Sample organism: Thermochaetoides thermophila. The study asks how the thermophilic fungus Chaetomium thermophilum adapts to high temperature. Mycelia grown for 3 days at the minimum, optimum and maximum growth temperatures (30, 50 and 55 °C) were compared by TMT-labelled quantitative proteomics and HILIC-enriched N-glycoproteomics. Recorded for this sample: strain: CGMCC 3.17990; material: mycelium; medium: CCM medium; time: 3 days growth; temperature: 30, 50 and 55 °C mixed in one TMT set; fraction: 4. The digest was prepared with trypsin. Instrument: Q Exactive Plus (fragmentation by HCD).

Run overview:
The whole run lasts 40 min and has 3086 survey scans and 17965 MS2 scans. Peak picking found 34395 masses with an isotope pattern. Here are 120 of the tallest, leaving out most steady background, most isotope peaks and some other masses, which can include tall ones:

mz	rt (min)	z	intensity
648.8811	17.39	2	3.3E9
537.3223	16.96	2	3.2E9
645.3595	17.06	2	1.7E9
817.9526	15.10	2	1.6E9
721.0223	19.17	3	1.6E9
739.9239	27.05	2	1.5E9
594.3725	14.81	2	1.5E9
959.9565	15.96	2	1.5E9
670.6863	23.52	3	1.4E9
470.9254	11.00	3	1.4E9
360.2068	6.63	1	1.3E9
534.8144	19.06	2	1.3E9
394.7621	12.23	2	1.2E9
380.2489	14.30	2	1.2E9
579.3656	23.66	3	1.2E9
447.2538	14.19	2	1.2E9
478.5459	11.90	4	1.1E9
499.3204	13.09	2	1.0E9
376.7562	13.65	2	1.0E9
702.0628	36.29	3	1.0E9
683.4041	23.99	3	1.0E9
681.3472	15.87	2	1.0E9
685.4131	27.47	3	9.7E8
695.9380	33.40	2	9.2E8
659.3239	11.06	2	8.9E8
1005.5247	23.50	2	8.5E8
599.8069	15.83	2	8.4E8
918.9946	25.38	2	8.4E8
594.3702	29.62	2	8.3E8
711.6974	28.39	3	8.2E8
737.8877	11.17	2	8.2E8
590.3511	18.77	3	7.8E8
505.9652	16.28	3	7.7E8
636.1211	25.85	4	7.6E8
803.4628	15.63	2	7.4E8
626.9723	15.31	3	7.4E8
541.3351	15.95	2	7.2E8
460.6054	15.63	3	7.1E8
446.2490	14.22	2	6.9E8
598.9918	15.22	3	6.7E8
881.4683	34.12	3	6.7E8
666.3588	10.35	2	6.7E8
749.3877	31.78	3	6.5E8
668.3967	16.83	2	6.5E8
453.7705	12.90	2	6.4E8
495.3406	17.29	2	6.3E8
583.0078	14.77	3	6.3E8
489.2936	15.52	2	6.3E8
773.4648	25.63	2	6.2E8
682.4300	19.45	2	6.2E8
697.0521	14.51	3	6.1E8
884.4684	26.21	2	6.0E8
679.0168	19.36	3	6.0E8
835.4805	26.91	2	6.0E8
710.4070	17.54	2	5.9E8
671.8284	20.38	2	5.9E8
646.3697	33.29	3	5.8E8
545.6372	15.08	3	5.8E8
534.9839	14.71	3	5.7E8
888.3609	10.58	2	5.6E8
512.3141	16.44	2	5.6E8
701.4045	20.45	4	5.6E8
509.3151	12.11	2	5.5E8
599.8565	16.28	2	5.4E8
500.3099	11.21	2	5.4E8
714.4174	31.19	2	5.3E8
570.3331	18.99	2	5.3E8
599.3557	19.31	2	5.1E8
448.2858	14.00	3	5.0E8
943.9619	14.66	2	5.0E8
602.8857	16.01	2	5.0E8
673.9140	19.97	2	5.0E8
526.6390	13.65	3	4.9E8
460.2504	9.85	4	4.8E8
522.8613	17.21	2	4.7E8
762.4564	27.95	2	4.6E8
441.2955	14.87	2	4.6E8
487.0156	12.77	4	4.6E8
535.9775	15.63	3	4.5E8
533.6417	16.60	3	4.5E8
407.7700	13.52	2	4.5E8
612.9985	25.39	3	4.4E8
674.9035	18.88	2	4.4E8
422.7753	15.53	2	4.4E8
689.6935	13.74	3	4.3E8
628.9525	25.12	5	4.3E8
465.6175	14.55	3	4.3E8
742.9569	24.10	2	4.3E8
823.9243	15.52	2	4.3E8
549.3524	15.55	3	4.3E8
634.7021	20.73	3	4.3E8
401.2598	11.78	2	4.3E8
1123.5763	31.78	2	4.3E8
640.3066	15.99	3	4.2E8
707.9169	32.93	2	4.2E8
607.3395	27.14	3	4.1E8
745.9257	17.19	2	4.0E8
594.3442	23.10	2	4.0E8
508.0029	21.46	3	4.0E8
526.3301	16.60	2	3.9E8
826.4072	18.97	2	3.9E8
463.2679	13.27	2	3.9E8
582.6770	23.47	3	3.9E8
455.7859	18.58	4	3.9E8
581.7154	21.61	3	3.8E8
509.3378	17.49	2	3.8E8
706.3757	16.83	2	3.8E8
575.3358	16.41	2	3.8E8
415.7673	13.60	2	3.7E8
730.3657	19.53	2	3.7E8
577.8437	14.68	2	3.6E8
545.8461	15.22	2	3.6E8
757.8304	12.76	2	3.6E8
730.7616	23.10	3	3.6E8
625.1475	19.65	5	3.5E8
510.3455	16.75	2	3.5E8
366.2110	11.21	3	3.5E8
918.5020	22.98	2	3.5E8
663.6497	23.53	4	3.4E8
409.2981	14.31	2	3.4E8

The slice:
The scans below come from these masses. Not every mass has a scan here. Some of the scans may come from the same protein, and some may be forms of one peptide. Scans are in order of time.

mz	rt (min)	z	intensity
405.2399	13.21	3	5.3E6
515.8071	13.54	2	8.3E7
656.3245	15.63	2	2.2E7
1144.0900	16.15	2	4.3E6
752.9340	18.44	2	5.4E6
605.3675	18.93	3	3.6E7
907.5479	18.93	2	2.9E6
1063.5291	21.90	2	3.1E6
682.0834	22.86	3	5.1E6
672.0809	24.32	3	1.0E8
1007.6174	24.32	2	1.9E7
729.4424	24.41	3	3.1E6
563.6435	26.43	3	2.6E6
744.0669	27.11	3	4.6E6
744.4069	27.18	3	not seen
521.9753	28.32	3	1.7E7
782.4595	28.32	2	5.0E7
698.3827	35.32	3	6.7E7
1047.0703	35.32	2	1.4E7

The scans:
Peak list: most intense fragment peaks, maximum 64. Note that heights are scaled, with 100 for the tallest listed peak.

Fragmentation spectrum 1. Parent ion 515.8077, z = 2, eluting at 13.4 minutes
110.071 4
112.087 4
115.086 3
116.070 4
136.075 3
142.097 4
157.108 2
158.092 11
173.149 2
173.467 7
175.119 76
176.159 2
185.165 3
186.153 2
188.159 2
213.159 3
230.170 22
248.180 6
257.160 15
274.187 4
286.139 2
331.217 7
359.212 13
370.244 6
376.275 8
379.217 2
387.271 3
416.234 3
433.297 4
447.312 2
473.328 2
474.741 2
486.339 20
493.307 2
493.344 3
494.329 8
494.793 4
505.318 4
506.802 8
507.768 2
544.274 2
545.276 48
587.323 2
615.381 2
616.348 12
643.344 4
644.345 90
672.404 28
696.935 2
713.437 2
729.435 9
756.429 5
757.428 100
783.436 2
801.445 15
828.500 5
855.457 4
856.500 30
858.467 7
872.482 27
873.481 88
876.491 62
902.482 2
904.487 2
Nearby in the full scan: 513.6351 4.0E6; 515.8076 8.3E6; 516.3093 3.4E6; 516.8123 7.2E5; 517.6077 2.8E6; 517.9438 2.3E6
Interpreted peaks:
757.43 b5
644.35 b4
175.12 y1
545.28 b3
856.50 b6
672.40 y6
230.17 intact tag
486.34 y4
257.16 y2-NH3
359.21 b1
616.35 a4
158.09 y1-NH3
729.44 a5
506.80 parent-H2O^2
331.22 a1
370.24 y3-NH3
828.50 a6
112.09 R-NH3 immonium
274.19 y2
416.23 b2
387.27 y3
213.16 VL internal
185.17 VL-CO internal
286.14 GEV internal
615.38 y5
157.11 y1-H2O
Possible peptides:
1. [TMT6plex]-EGEVLVR: 99%

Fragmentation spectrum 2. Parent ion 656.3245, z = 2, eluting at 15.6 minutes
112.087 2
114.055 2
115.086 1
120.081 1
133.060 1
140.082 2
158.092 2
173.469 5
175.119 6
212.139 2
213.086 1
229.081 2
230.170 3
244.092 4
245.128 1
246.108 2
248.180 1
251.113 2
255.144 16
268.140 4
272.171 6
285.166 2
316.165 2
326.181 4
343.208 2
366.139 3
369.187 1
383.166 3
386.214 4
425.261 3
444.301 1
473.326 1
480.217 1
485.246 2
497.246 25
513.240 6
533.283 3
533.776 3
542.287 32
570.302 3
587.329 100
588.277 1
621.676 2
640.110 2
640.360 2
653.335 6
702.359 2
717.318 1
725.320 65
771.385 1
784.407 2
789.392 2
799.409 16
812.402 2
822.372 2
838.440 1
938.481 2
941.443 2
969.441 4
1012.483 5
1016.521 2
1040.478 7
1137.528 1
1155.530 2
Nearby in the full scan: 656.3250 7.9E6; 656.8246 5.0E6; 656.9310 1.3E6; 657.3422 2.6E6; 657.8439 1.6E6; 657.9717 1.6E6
Interpreted peaks:
587.33 y5
725.32 b6
542.29 y9^2
497.25 DQRP internal
799.41 y7
255.14 y2-NH3
1040.48 b9
175.12 y1
513.24 b4
272.17 y2
1012.48 a9
244.09 DQ internal
326.18 y3-NH3
969.44 b8
533.78 y9-NH3^2
533.28 y9-H2O^2
570.30 y5-NH3
285.17 QR internal
343.21 y3
702.36 y6
316.17 PFA internal
822.37 b7
941.44 a8
229.08 b2
112.09 R-NH3 immonium
485.25 a4
158.09 y1-NH3
938.48 y8-NH3
114.06 b1
120.08 F immonium
245.13 PF internal
213.09 PD internal
1137.53 b10
369.19 RPD internal
Possible peptides:
1. [Acetyl]-ADQRPDPFAPR: 99%

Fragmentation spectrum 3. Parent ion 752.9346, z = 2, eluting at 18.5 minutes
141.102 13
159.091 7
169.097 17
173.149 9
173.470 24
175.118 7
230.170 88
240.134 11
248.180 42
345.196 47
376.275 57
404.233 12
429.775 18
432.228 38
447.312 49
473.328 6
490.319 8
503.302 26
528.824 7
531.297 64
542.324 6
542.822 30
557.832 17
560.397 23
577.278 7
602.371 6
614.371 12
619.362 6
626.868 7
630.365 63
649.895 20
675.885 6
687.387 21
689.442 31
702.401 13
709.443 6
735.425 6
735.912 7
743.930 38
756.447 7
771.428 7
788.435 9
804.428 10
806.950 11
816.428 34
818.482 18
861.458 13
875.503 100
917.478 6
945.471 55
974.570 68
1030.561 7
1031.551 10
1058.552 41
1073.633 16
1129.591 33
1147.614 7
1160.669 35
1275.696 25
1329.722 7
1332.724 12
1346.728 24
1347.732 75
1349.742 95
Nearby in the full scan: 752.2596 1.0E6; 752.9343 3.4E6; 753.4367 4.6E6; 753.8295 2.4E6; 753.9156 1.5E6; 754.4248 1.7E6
Interpreted peaks:
875.50 y6
230.17 intact tag
974.57 y7
531.30 b3
630.37 b4
376.28 y1
945.47 b7
447.31 y2
345.20 b1
1058.55 b8
432.23 b2
743.93 parent-H2O^2
1160.67 y9
816.43 b6
1129.59 b9
689.44 y4
503.30 a3
560.40 y3
687.39 b5
818.48 y5
1073.63 y8
404.23 a2
788.44 a6
1030.56 a8
917.48 a7
602.37 a4
Possible peptides:
1. [TMT6plex]-DSVVGEEIAK[TMT6plex]: 99%

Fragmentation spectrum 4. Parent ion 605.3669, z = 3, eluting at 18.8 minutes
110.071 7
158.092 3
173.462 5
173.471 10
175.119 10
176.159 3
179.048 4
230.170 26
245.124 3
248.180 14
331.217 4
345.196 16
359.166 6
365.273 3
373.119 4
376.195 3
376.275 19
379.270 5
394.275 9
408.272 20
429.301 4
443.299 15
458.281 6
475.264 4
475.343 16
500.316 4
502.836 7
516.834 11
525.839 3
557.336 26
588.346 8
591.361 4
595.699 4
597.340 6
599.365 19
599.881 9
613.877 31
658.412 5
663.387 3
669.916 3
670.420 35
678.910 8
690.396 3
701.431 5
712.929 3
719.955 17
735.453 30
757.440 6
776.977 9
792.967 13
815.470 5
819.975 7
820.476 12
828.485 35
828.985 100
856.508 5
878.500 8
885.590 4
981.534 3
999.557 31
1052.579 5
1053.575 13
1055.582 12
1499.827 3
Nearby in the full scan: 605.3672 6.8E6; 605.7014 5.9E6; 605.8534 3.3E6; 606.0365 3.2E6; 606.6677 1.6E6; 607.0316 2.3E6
Interpreted peaks:
670.42 b8^2
613.88 b7^2
999.56 y9
735.45 y11^2
230.17 intact tag
557.34 b6^2
408.27 b3^2
599.37 parent-H2O^3
719.96 b9^2
345.20 b1
175.12 y1
776.98 b10^2
678.91 y10^2
588.35 y5
458.28 b2
359.17 y3-NH3
815.47 y7
701.43 y6
475.26 y4
500.32 b5^2
245.12 y2-NH3
376.20 y3
158.09 y1-NH3
Possible peptides:
1. [TMT6plex]-DIK[TMT6plex]PSNILVNSR: 99%

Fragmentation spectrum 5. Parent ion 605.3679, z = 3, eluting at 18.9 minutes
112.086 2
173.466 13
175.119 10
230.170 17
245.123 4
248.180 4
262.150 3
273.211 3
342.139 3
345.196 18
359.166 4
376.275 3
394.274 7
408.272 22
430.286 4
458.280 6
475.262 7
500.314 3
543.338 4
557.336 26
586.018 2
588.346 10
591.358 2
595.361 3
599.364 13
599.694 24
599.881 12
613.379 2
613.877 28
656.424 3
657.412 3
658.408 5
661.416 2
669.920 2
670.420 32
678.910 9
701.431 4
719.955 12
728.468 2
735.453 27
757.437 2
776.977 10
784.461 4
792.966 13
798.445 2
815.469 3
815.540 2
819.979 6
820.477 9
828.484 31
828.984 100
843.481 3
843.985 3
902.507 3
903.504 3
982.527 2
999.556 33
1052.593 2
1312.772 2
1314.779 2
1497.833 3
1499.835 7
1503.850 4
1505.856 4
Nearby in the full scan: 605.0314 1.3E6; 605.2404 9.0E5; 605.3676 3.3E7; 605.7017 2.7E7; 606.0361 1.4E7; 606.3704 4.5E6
The same precursor as scan 4 and at about the same time. Recurring here: scan 4's y1, y4, y5, y6, y7, y9, y10^2 and y11^2.
Interpreted peaks:
999.56 y9
670.42 b8^2
613.88 b7^2
735.45 y11^2
557.34 b6^2
599.69 parent-NH3^3
408.27 b3^2
345.20 b1
230.17 intact tag
599.36 parent-H2O^3
719.96 b9^2
588.35 y5
776.98 b10^2
175.12 y1
678.91 y10^2
475.26 y4
458.28 b2
701.43 y6
430.29 a2
359.17 y3-NH3
245.12 y2-NH3
815.47 y7
903.50 y8 isotope
262.15 y2
500.31 b5^2
902.51 y8
982.53 y9-NH3
815.54 b3
798.45 y7-NH3
112.09 R-NH3 immonium
661.42 b8-H2O^2
Possible peptides:
1. [TMT6plex]-DIK[TMT6plex]PSNILVNSR: 99%

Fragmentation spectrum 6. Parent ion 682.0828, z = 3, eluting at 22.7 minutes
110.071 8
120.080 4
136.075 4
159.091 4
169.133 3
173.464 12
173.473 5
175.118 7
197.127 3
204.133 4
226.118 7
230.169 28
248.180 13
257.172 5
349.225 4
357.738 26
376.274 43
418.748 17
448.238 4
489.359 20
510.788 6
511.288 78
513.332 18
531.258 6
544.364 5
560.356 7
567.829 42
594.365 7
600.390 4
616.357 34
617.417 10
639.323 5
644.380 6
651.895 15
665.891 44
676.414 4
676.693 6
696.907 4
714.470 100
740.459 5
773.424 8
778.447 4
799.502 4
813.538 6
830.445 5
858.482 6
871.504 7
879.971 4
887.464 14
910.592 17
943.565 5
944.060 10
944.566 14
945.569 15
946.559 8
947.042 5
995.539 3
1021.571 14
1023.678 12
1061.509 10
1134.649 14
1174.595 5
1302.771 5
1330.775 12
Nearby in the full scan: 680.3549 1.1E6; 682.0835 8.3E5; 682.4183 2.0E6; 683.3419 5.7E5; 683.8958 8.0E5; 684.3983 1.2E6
Interpreted peaks:
714.47 y4
511.29 b4^2
665.89 b7^2
376.27 y1
567.83 b5^2
616.36 b6^2
230.17 intact tag
357.74 y4^2
489.36 y2
910.59 y6
1134.65 b5
1021.57 b4
1330.78 b7
1023.68 y7
617.42 y3
226.12 PQ internal
813.54 y5
448.24 b1
778.45 b9^2
600.39 y3-NH3
349.23 y4-NH3^2
159.09 W immonium
676.41 parent-NH3^3
197.13 PV internal
169.13 PV-CO internal
Possible peptides:
1. [TMT6plex]-W[Dioxidation]K[TMT6plex]TDLPVPQLK[TMT6plex]: 90%

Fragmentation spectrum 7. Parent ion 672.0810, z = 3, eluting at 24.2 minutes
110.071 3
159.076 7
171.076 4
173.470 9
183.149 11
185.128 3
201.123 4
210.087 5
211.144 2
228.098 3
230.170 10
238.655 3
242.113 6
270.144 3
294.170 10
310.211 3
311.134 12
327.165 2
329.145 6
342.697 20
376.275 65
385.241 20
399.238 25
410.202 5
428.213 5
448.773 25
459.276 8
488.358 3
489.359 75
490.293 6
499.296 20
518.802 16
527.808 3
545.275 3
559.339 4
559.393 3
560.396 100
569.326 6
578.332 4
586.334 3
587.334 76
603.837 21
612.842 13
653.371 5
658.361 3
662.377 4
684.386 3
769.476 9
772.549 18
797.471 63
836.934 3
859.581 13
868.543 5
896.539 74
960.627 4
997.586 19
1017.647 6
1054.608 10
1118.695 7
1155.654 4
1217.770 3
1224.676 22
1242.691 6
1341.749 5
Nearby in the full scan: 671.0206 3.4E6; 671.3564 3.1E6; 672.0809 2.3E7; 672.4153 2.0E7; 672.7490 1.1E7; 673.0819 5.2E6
Interpreted peaks:
560.40 y3
587.33 b3
489.36 y2
896.54 b6
376.28 y1
797.47 b5
1224.68 b10-H2O
997.59 b7
772.55 y5
859.58 y6
183.15 PI-CO internal
1054.61 b8
230.17 intact tag
769.48 y13-H2O^2
459.28 b2
1118.70 y9
159.08 TG internal
1017.65 y8
1242.69 b10
569.33 b3-H2O
868.54 a6
1341.75 b11
1155.65 b9
960.63 y7
201.12 VT internal
559.34 a3
185.13 IA internal
1217.77 y10
310.21 PIV internal
684.39 b4
211.14 PI internal
Possible peptides:
1. [TMT6plex]-TQQPIVTGTSVIAIK[TMT6plex]: 99%

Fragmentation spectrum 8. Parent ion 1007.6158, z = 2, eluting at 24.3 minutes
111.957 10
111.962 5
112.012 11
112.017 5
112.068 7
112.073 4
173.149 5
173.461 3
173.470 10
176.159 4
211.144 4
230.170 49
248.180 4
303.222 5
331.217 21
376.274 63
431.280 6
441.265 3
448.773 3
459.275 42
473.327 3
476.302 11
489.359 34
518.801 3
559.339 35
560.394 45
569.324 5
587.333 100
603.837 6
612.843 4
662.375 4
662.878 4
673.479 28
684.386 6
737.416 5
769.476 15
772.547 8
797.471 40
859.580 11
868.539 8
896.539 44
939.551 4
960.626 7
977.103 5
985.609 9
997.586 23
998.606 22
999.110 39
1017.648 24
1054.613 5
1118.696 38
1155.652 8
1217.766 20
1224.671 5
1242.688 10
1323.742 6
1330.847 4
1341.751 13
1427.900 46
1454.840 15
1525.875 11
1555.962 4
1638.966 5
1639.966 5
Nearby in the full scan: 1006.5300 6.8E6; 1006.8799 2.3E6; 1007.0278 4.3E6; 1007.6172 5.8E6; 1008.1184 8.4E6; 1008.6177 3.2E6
The same neutral mass as scan 7, at another charge and at about the same time. Shared peaks include scan 7's y2, y3, y5, y6, y7, y8, y9 and y10.
Interpreted peaks:
587.33 b3
376.27 y1
230.17 intact tag
1427.90 y12
560.39 y3
896.54 b6
459.28 b2
797.47 b5
999.11 parent-NH3^2
1118.70 y9
559.34 a3
489.36 y2
673.48 y4
1017.65 y8
997.59 b7
998.61 parent-H2O^2
331.22 b1
1217.77 y10
769.48 y13-H2O^2
1454.84 b12
1341.75 b11
1525.88 b13
859.58 y6
1242.69 b10
772.55 y5
868.54 a6
1155.65 b9
960.63 y7
684.39 b4
431.28 a2
1323.74 b11-H2O
1639.97 b14 isotope
1224.67 b10-H2O
1054.61 b8
1638.97 b14
569.32 b3-H2O
303.22 a1
1330.85 y11
1555.96 y13
211.14 PI internal
441.27 b2-H2O
Possible peptides:
1. [TMT6plex]-TQQPIVTGTSVIAIK[TMT6plex]: 99%

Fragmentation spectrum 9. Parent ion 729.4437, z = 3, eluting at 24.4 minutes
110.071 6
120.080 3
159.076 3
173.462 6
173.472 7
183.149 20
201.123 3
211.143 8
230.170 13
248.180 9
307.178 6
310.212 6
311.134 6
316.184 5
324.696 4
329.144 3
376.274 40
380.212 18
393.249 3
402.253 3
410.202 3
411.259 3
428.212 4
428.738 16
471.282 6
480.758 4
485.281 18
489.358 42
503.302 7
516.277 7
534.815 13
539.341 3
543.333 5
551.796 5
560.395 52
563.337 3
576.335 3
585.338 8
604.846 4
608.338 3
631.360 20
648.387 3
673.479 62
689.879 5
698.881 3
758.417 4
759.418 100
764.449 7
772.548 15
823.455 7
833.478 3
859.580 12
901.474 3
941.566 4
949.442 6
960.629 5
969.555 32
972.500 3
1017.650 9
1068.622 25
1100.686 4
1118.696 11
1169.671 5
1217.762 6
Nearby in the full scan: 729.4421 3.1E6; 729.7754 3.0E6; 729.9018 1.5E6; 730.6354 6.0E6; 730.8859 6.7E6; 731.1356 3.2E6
Relative to scan 7, the neutral mass is about 172.09 Da heavier. The peaks in common include that scan's y2, y3, y5, y6, y7, y8, y9 and y10. Shifted by that mass: scan 7's b2 to 631.36 (b4 here), b3 to 759.42 (b5 here), b5 to 969.56 (b7 here), b6 to 1068.62 (b8 here), b7 to 1169.67 (b9 here).
Interpreted peaks:
759.42 b5
673.48 y4
560.40 y3
489.36 y2
376.27 y1
969.56 b7
1068.62 b8
183.15 PI-CO internal
631.36 b4
772.55 y5
230.17 intact tag
859.58 y6
1118.70 y9
1017.65 y8
211.14 PI internal
503.30 b3
1217.76 y10
310.21 PIV internal
960.63 y7
1169.67 b9
941.57 a7
1100.69 y9-H2O
402.25 b2
201.12 VT internal
159.08 TG internal
411.26 PIVT internal
Possible peptides:
1. [TMT6plex]-TATQQPIVTGTSVIAIK[TMT6plex]: 99%

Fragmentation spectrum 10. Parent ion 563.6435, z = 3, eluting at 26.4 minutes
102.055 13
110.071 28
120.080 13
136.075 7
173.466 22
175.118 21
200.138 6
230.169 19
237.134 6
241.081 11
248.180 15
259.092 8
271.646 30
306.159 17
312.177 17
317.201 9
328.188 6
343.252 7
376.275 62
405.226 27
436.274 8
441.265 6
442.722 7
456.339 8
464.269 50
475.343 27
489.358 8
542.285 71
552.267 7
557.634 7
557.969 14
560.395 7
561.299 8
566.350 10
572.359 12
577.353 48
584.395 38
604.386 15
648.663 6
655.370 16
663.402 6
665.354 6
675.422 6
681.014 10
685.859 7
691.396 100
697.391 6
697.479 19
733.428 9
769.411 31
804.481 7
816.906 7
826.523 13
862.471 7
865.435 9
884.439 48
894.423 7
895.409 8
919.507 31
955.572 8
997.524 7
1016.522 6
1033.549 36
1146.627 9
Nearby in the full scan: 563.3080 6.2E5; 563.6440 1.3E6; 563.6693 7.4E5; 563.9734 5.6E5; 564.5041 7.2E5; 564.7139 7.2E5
Interpreted peaks:
691.40 b4
542.29 y4
464.27 b2
577.35 b3
884.44 y7
1033.55 b7
769.41 y6
919.51 b6
271.65 y4^2
110.07 H immonium
405.23 y3
175.12 y1
230.17 intact tag
306.16 y2
655.37 y5
557.97 parent-NH3^3 isotope
120.08 F immonium
317.20 b1
1146.63 b8
436.27 a2
804.48 b5
997.52 y8
442.72 y7^2
557.63 parent-NH3^3
328.19 y5^2
663.40 a4
1016.52 b7-NH3
237.13 HV internal
Possible peptides:
1. [TMT6plex]-SFLNIDNIHVMR via the M+1 peak: 99%

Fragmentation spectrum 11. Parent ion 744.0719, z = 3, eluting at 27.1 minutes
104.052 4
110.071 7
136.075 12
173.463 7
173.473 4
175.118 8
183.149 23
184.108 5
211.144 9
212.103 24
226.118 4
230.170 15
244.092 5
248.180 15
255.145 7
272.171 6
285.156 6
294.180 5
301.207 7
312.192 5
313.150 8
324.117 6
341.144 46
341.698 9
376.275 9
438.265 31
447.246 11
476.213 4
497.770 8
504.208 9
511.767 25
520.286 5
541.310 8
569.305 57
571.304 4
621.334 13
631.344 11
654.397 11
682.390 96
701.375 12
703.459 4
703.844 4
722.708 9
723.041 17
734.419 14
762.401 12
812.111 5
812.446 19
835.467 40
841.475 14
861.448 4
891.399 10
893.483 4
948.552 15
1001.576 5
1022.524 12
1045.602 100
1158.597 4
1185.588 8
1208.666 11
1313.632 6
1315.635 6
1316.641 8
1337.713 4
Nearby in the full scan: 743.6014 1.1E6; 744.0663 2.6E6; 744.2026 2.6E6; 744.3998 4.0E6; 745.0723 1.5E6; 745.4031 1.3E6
Interpreted peaks:
1045.60 y9
682.39 b4
569.31 b3
341.14 PNE internal
835.47 y7
438.27 b2
511.77 b7^2
212.10 PN internal
183.15 LP-CO internal
948.55 y8
230.17 intact tag
734.42 y6
621.33 y5
136.08 Y immonium
1022.52 b7
654.40 a4
1208.67 y10
447.25 b6^2
504.21 PNEY internal
211.14 LP internal
341.70 b4^2
175.12 y1
1185.59 b8
541.31 a3
301.21 b1
110.07 H immonium
255.15 y2-NH3
285.16 b3^2
272.17 y2
244.09 NE internal
312.19 PIT internal
294.18 PIT-H2O internal
184.11 PN-CO internal
520.29 y4
1337.71 y11
104.05 M immonium
893.48 b6
Possible peptides:
1. [TMT6plex]-AHMLPNEYPITLTTFPR: 90%

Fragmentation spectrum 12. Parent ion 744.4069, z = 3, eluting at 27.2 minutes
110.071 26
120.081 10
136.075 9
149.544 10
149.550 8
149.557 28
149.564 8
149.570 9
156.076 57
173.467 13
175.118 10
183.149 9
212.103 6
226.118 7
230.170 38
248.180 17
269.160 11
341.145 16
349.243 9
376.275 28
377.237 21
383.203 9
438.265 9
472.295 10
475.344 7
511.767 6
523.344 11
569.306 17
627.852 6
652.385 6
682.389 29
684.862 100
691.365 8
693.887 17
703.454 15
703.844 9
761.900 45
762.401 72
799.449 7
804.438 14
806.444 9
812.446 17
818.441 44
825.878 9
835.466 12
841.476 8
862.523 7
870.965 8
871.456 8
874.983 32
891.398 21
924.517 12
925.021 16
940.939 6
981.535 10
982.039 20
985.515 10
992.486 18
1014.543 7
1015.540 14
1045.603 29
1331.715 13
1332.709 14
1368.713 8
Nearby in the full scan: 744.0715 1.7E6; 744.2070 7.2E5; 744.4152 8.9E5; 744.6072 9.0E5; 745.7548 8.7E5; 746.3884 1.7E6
Interpreted peaks:
818.44 y7-NH3
230.17 intact tag
1045.60 y9
682.39 b4
110.07 H immonium
569.31 b3
835.47 y7
175.12 y1
120.08 F immonium
136.08 Y immonium
438.27 b2
511.77 b7^2
Possible peptides:
1. [TMT6plex]-AHMLPNEYPITLTTFPR via the M+1 peak: 50%

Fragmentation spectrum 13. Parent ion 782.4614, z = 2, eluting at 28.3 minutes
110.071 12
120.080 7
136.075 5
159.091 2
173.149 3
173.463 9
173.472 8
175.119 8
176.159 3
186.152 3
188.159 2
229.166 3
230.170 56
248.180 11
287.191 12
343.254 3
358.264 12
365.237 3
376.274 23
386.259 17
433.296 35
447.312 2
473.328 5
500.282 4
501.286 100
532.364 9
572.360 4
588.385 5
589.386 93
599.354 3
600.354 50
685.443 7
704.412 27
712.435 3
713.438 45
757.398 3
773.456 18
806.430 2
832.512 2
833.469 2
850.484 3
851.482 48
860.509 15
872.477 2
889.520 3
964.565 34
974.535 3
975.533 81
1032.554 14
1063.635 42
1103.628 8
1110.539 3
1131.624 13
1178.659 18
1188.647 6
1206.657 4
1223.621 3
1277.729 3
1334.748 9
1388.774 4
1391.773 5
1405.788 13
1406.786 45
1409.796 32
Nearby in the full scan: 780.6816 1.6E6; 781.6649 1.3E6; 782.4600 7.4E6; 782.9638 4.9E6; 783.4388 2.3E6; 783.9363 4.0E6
Interpreted peaks:
501.29 b3
589.39 y4
975.53 b7
230.17 intact tag
600.35 b4
851.48 y6
713.44 b5
1063.64 y8
433.30 y2
964.57 y7
704.41 y5
376.27 y1
1178.66 y9
773.46 parent-H2O^2
386.26 b2
860.51 b6
1032.55 b8
1131.62 b9
358.26 a2
287.19 b1
532.36 y3
1103.63 a9
120.08 F immonium
685.44 a5
1188.65 b10
572.36 y4-NH3
1277.73 y10
832.51 a6
833.47 y6-H2O
Possible peptides:
1. [TMT6plex]-GVDVIFDGVGK[TMT6plex]: 99%

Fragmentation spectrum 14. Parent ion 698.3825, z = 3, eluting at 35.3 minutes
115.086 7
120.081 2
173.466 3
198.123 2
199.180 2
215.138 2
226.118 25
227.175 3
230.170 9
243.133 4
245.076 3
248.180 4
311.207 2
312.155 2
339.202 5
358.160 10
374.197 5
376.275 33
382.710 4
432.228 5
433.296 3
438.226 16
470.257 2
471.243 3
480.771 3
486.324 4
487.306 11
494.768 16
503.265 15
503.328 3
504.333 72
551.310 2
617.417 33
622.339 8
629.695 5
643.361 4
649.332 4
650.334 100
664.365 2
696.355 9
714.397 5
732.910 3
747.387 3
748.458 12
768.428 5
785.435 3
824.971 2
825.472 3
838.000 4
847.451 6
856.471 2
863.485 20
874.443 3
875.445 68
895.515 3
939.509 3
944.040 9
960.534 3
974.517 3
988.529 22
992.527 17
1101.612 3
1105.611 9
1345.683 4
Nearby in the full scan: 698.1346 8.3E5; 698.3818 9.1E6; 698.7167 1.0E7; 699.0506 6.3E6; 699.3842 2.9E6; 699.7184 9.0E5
Interpreted peaks:
650.33 b4
504.33 y2
875.45 b6
376.28 y1
617.42 y3
226.12 PQ internal
988.53 b7
863.49 y5
992.53 y6
503.27 b3
748.46 y4
487.31 y2-NH3
358.16 LED internal
696.36 PQILED internal
230.17 intact tag
1105.61 y7
622.34 a4
847.45 a6
339.20 PQI internal
432.23 b2
1345.68 b10
486.32 y2-H2O
243.13 LE internal
960.53 a7
471.24 ILED internal
1101.61 b8
227.18 IL internal
974.52 y6-H2O
245.08 ED internal
747.39 b5
120.08 F immonium
198.12 PQ-CO internal
215.14 LE-CO internal
199.18 IL-CO internal
Possible peptides:
1. [TMT6plex]-SDAFPQILEDMIQK[TMT6plex]: 99%

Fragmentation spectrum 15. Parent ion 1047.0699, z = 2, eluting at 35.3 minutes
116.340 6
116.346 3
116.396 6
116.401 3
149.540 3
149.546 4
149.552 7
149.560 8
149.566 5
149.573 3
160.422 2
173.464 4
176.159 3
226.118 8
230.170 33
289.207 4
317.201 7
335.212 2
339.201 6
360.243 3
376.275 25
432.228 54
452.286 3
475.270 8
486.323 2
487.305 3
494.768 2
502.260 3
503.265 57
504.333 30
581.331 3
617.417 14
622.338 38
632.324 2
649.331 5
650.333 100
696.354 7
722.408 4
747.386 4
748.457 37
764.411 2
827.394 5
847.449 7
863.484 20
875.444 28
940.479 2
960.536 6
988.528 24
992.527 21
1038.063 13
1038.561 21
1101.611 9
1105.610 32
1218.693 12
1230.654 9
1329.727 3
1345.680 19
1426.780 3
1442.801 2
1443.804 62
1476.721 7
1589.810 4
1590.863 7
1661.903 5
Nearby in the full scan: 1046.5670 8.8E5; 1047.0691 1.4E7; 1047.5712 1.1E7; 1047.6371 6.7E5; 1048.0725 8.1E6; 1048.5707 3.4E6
The same neutral mass as scan 14, in a different charge state and at about the same time. Recurring here: that scan's b10, y1, y2, y3, y4, y5, y6 and y7.
Interpreted peaks:
650.33 b4
1443.80 y10
503.27 b3
432.23 b2
622.34 a4
748.46 y4
230.17 intact tag
1105.61 y7
504.33 y2
875.44 b6
376.28 y1
988.53 b7
1038.56 parent-NH3^2
992.53 y6
863.48 y5
1345.68 b10
617.42 y3
1038.06 parent-H2O^2
1218.69 y8
1101.61 b8
1230.65 b9
226.12 PQ internal
475.27 a3
1476.72 b11
317.20 b1
1590.86 y11
847.45 a6
696.35 PQILED internal
339.20 PQI internal
960.54 a7
1661.90 y12
1589.81 b12
747.39 b5
722.41 y10^2
289.21 a1
1426.78 y10-NH3
487.31 y2-NH3
452.29 PQIL internal
1329.73 y9-NH3
581.33 PQILE internal
632.32 b4-H2O
486.32 y2-H2O
Possible peptides:
1. [TMT6plex]-SDAFPQILEDMIQK[TMT6plex]: 99%

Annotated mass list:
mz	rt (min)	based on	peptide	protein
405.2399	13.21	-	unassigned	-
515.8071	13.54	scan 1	[TMT6plex]-EGEVLVR	Probable quinone oxidoreductase (G0S805)
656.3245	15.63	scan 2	[Acetyl]-ADQRPDPFAPR	MAP kinase kinase-like protein (G0SDA6)
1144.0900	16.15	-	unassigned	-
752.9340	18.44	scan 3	[TMT6plex]-DSVVGEEIAK[TMT6plex]	Glutamate--cysteine ligase (G0SDN3)
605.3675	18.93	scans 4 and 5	[TMT6plex]-DIK[TMT6plex]PSNILVNSR	MAP kinase kinase-like protein (G0SDA6)
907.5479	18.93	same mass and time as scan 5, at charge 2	[TMT6plex]-DIK[TMT6plex]PSNILVNSR	MAP kinase kinase-like protein (G0SDA6)
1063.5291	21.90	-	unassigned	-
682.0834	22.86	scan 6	[TMT6plex]-W[Dioxidation]K[TMT6plex]TDLPVPQLK[TMT6plex]	Probable quinone oxidoreductase (G0S805)
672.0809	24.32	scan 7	[TMT6plex]-TQQPIVTGTSVIAIK[TMT6plex]	Proteasome subunit beta (G0RZP8)
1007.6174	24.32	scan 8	[TMT6plex]-TQQPIVTGTSVIAIK[TMT6plex]	Proteasome subunit beta (G0RZP8)
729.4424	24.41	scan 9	[TMT6plex]-TATQQPIVTGTSVIAIK[TMT6plex]	Proteasome subunit beta (G0RZP8)
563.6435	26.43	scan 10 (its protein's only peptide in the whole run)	[TMT6plex]-SFLNIDNIHVMR via the M+1 peak	Myotubularin phosphatase domain-containing protein (G0S6I8) (rests on one peptide)
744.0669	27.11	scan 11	[TMT6plex]-AHMLPNEYPITLTTFPR	Glutamate--cysteine ligase (G0SDN3)
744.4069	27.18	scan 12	[TMT6plex]-AHMLPNEYPITLTTFPR via the M+1 peak (only a guess)	Glutamate--cysteine ligase (G0SDN3), if the peptide is right
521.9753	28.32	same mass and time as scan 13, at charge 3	[TMT6plex]-GVDVIFDGVGK[TMT6plex]	Probable quinone oxidoreductase (G0S805)
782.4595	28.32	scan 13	[TMT6plex]-GVDVIFDGVGK[TMT6plex]	Probable quinone oxidoreductase (G0S805)
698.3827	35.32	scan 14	[TMT6plex]-SDAFPQILEDMIQK[TMT6plex]	MAP kinase kinase-like protein (G0SDA6)
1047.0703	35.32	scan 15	[TMT6plex]-SDAFPQILEDMIQK[TMT6plex]	MAP kinase kinase-like protein (G0SDA6)

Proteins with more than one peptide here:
- Scans 1, 6 and 13: 3 peptides of Probable quinone oxidoreductase (CTHT_0037650, G0S805, Chaetomium thermophilum). These scans cover residues 24-41 and 225-235 of its 340 residues.
- Scans 2, 4, 5, 14 and 15: 3 peptides of MAP kinase kinase-like protein (CTHT_0051090, G0SDA6, Chaetomium thermophilum). These scans cover residues 2-12, 175-186 and 282-295 of its 484 residues.
- Scans 3 and 11: 2 peptides of Glutamate--cysteine ligase (CTHT_0052390, G0SDN3, Chaetomium thermophilum). These scans cover residues 171-187 and 680-689 of its 723 residues. Scan 12 may belong here too.
- Scans 7, 8 and 9: 2 peptides of Proteasome subunit beta (CTHT_0003730, G0RZP8, Chaetomium thermophilum). These scans cover residues 31-47 of its 285 residues.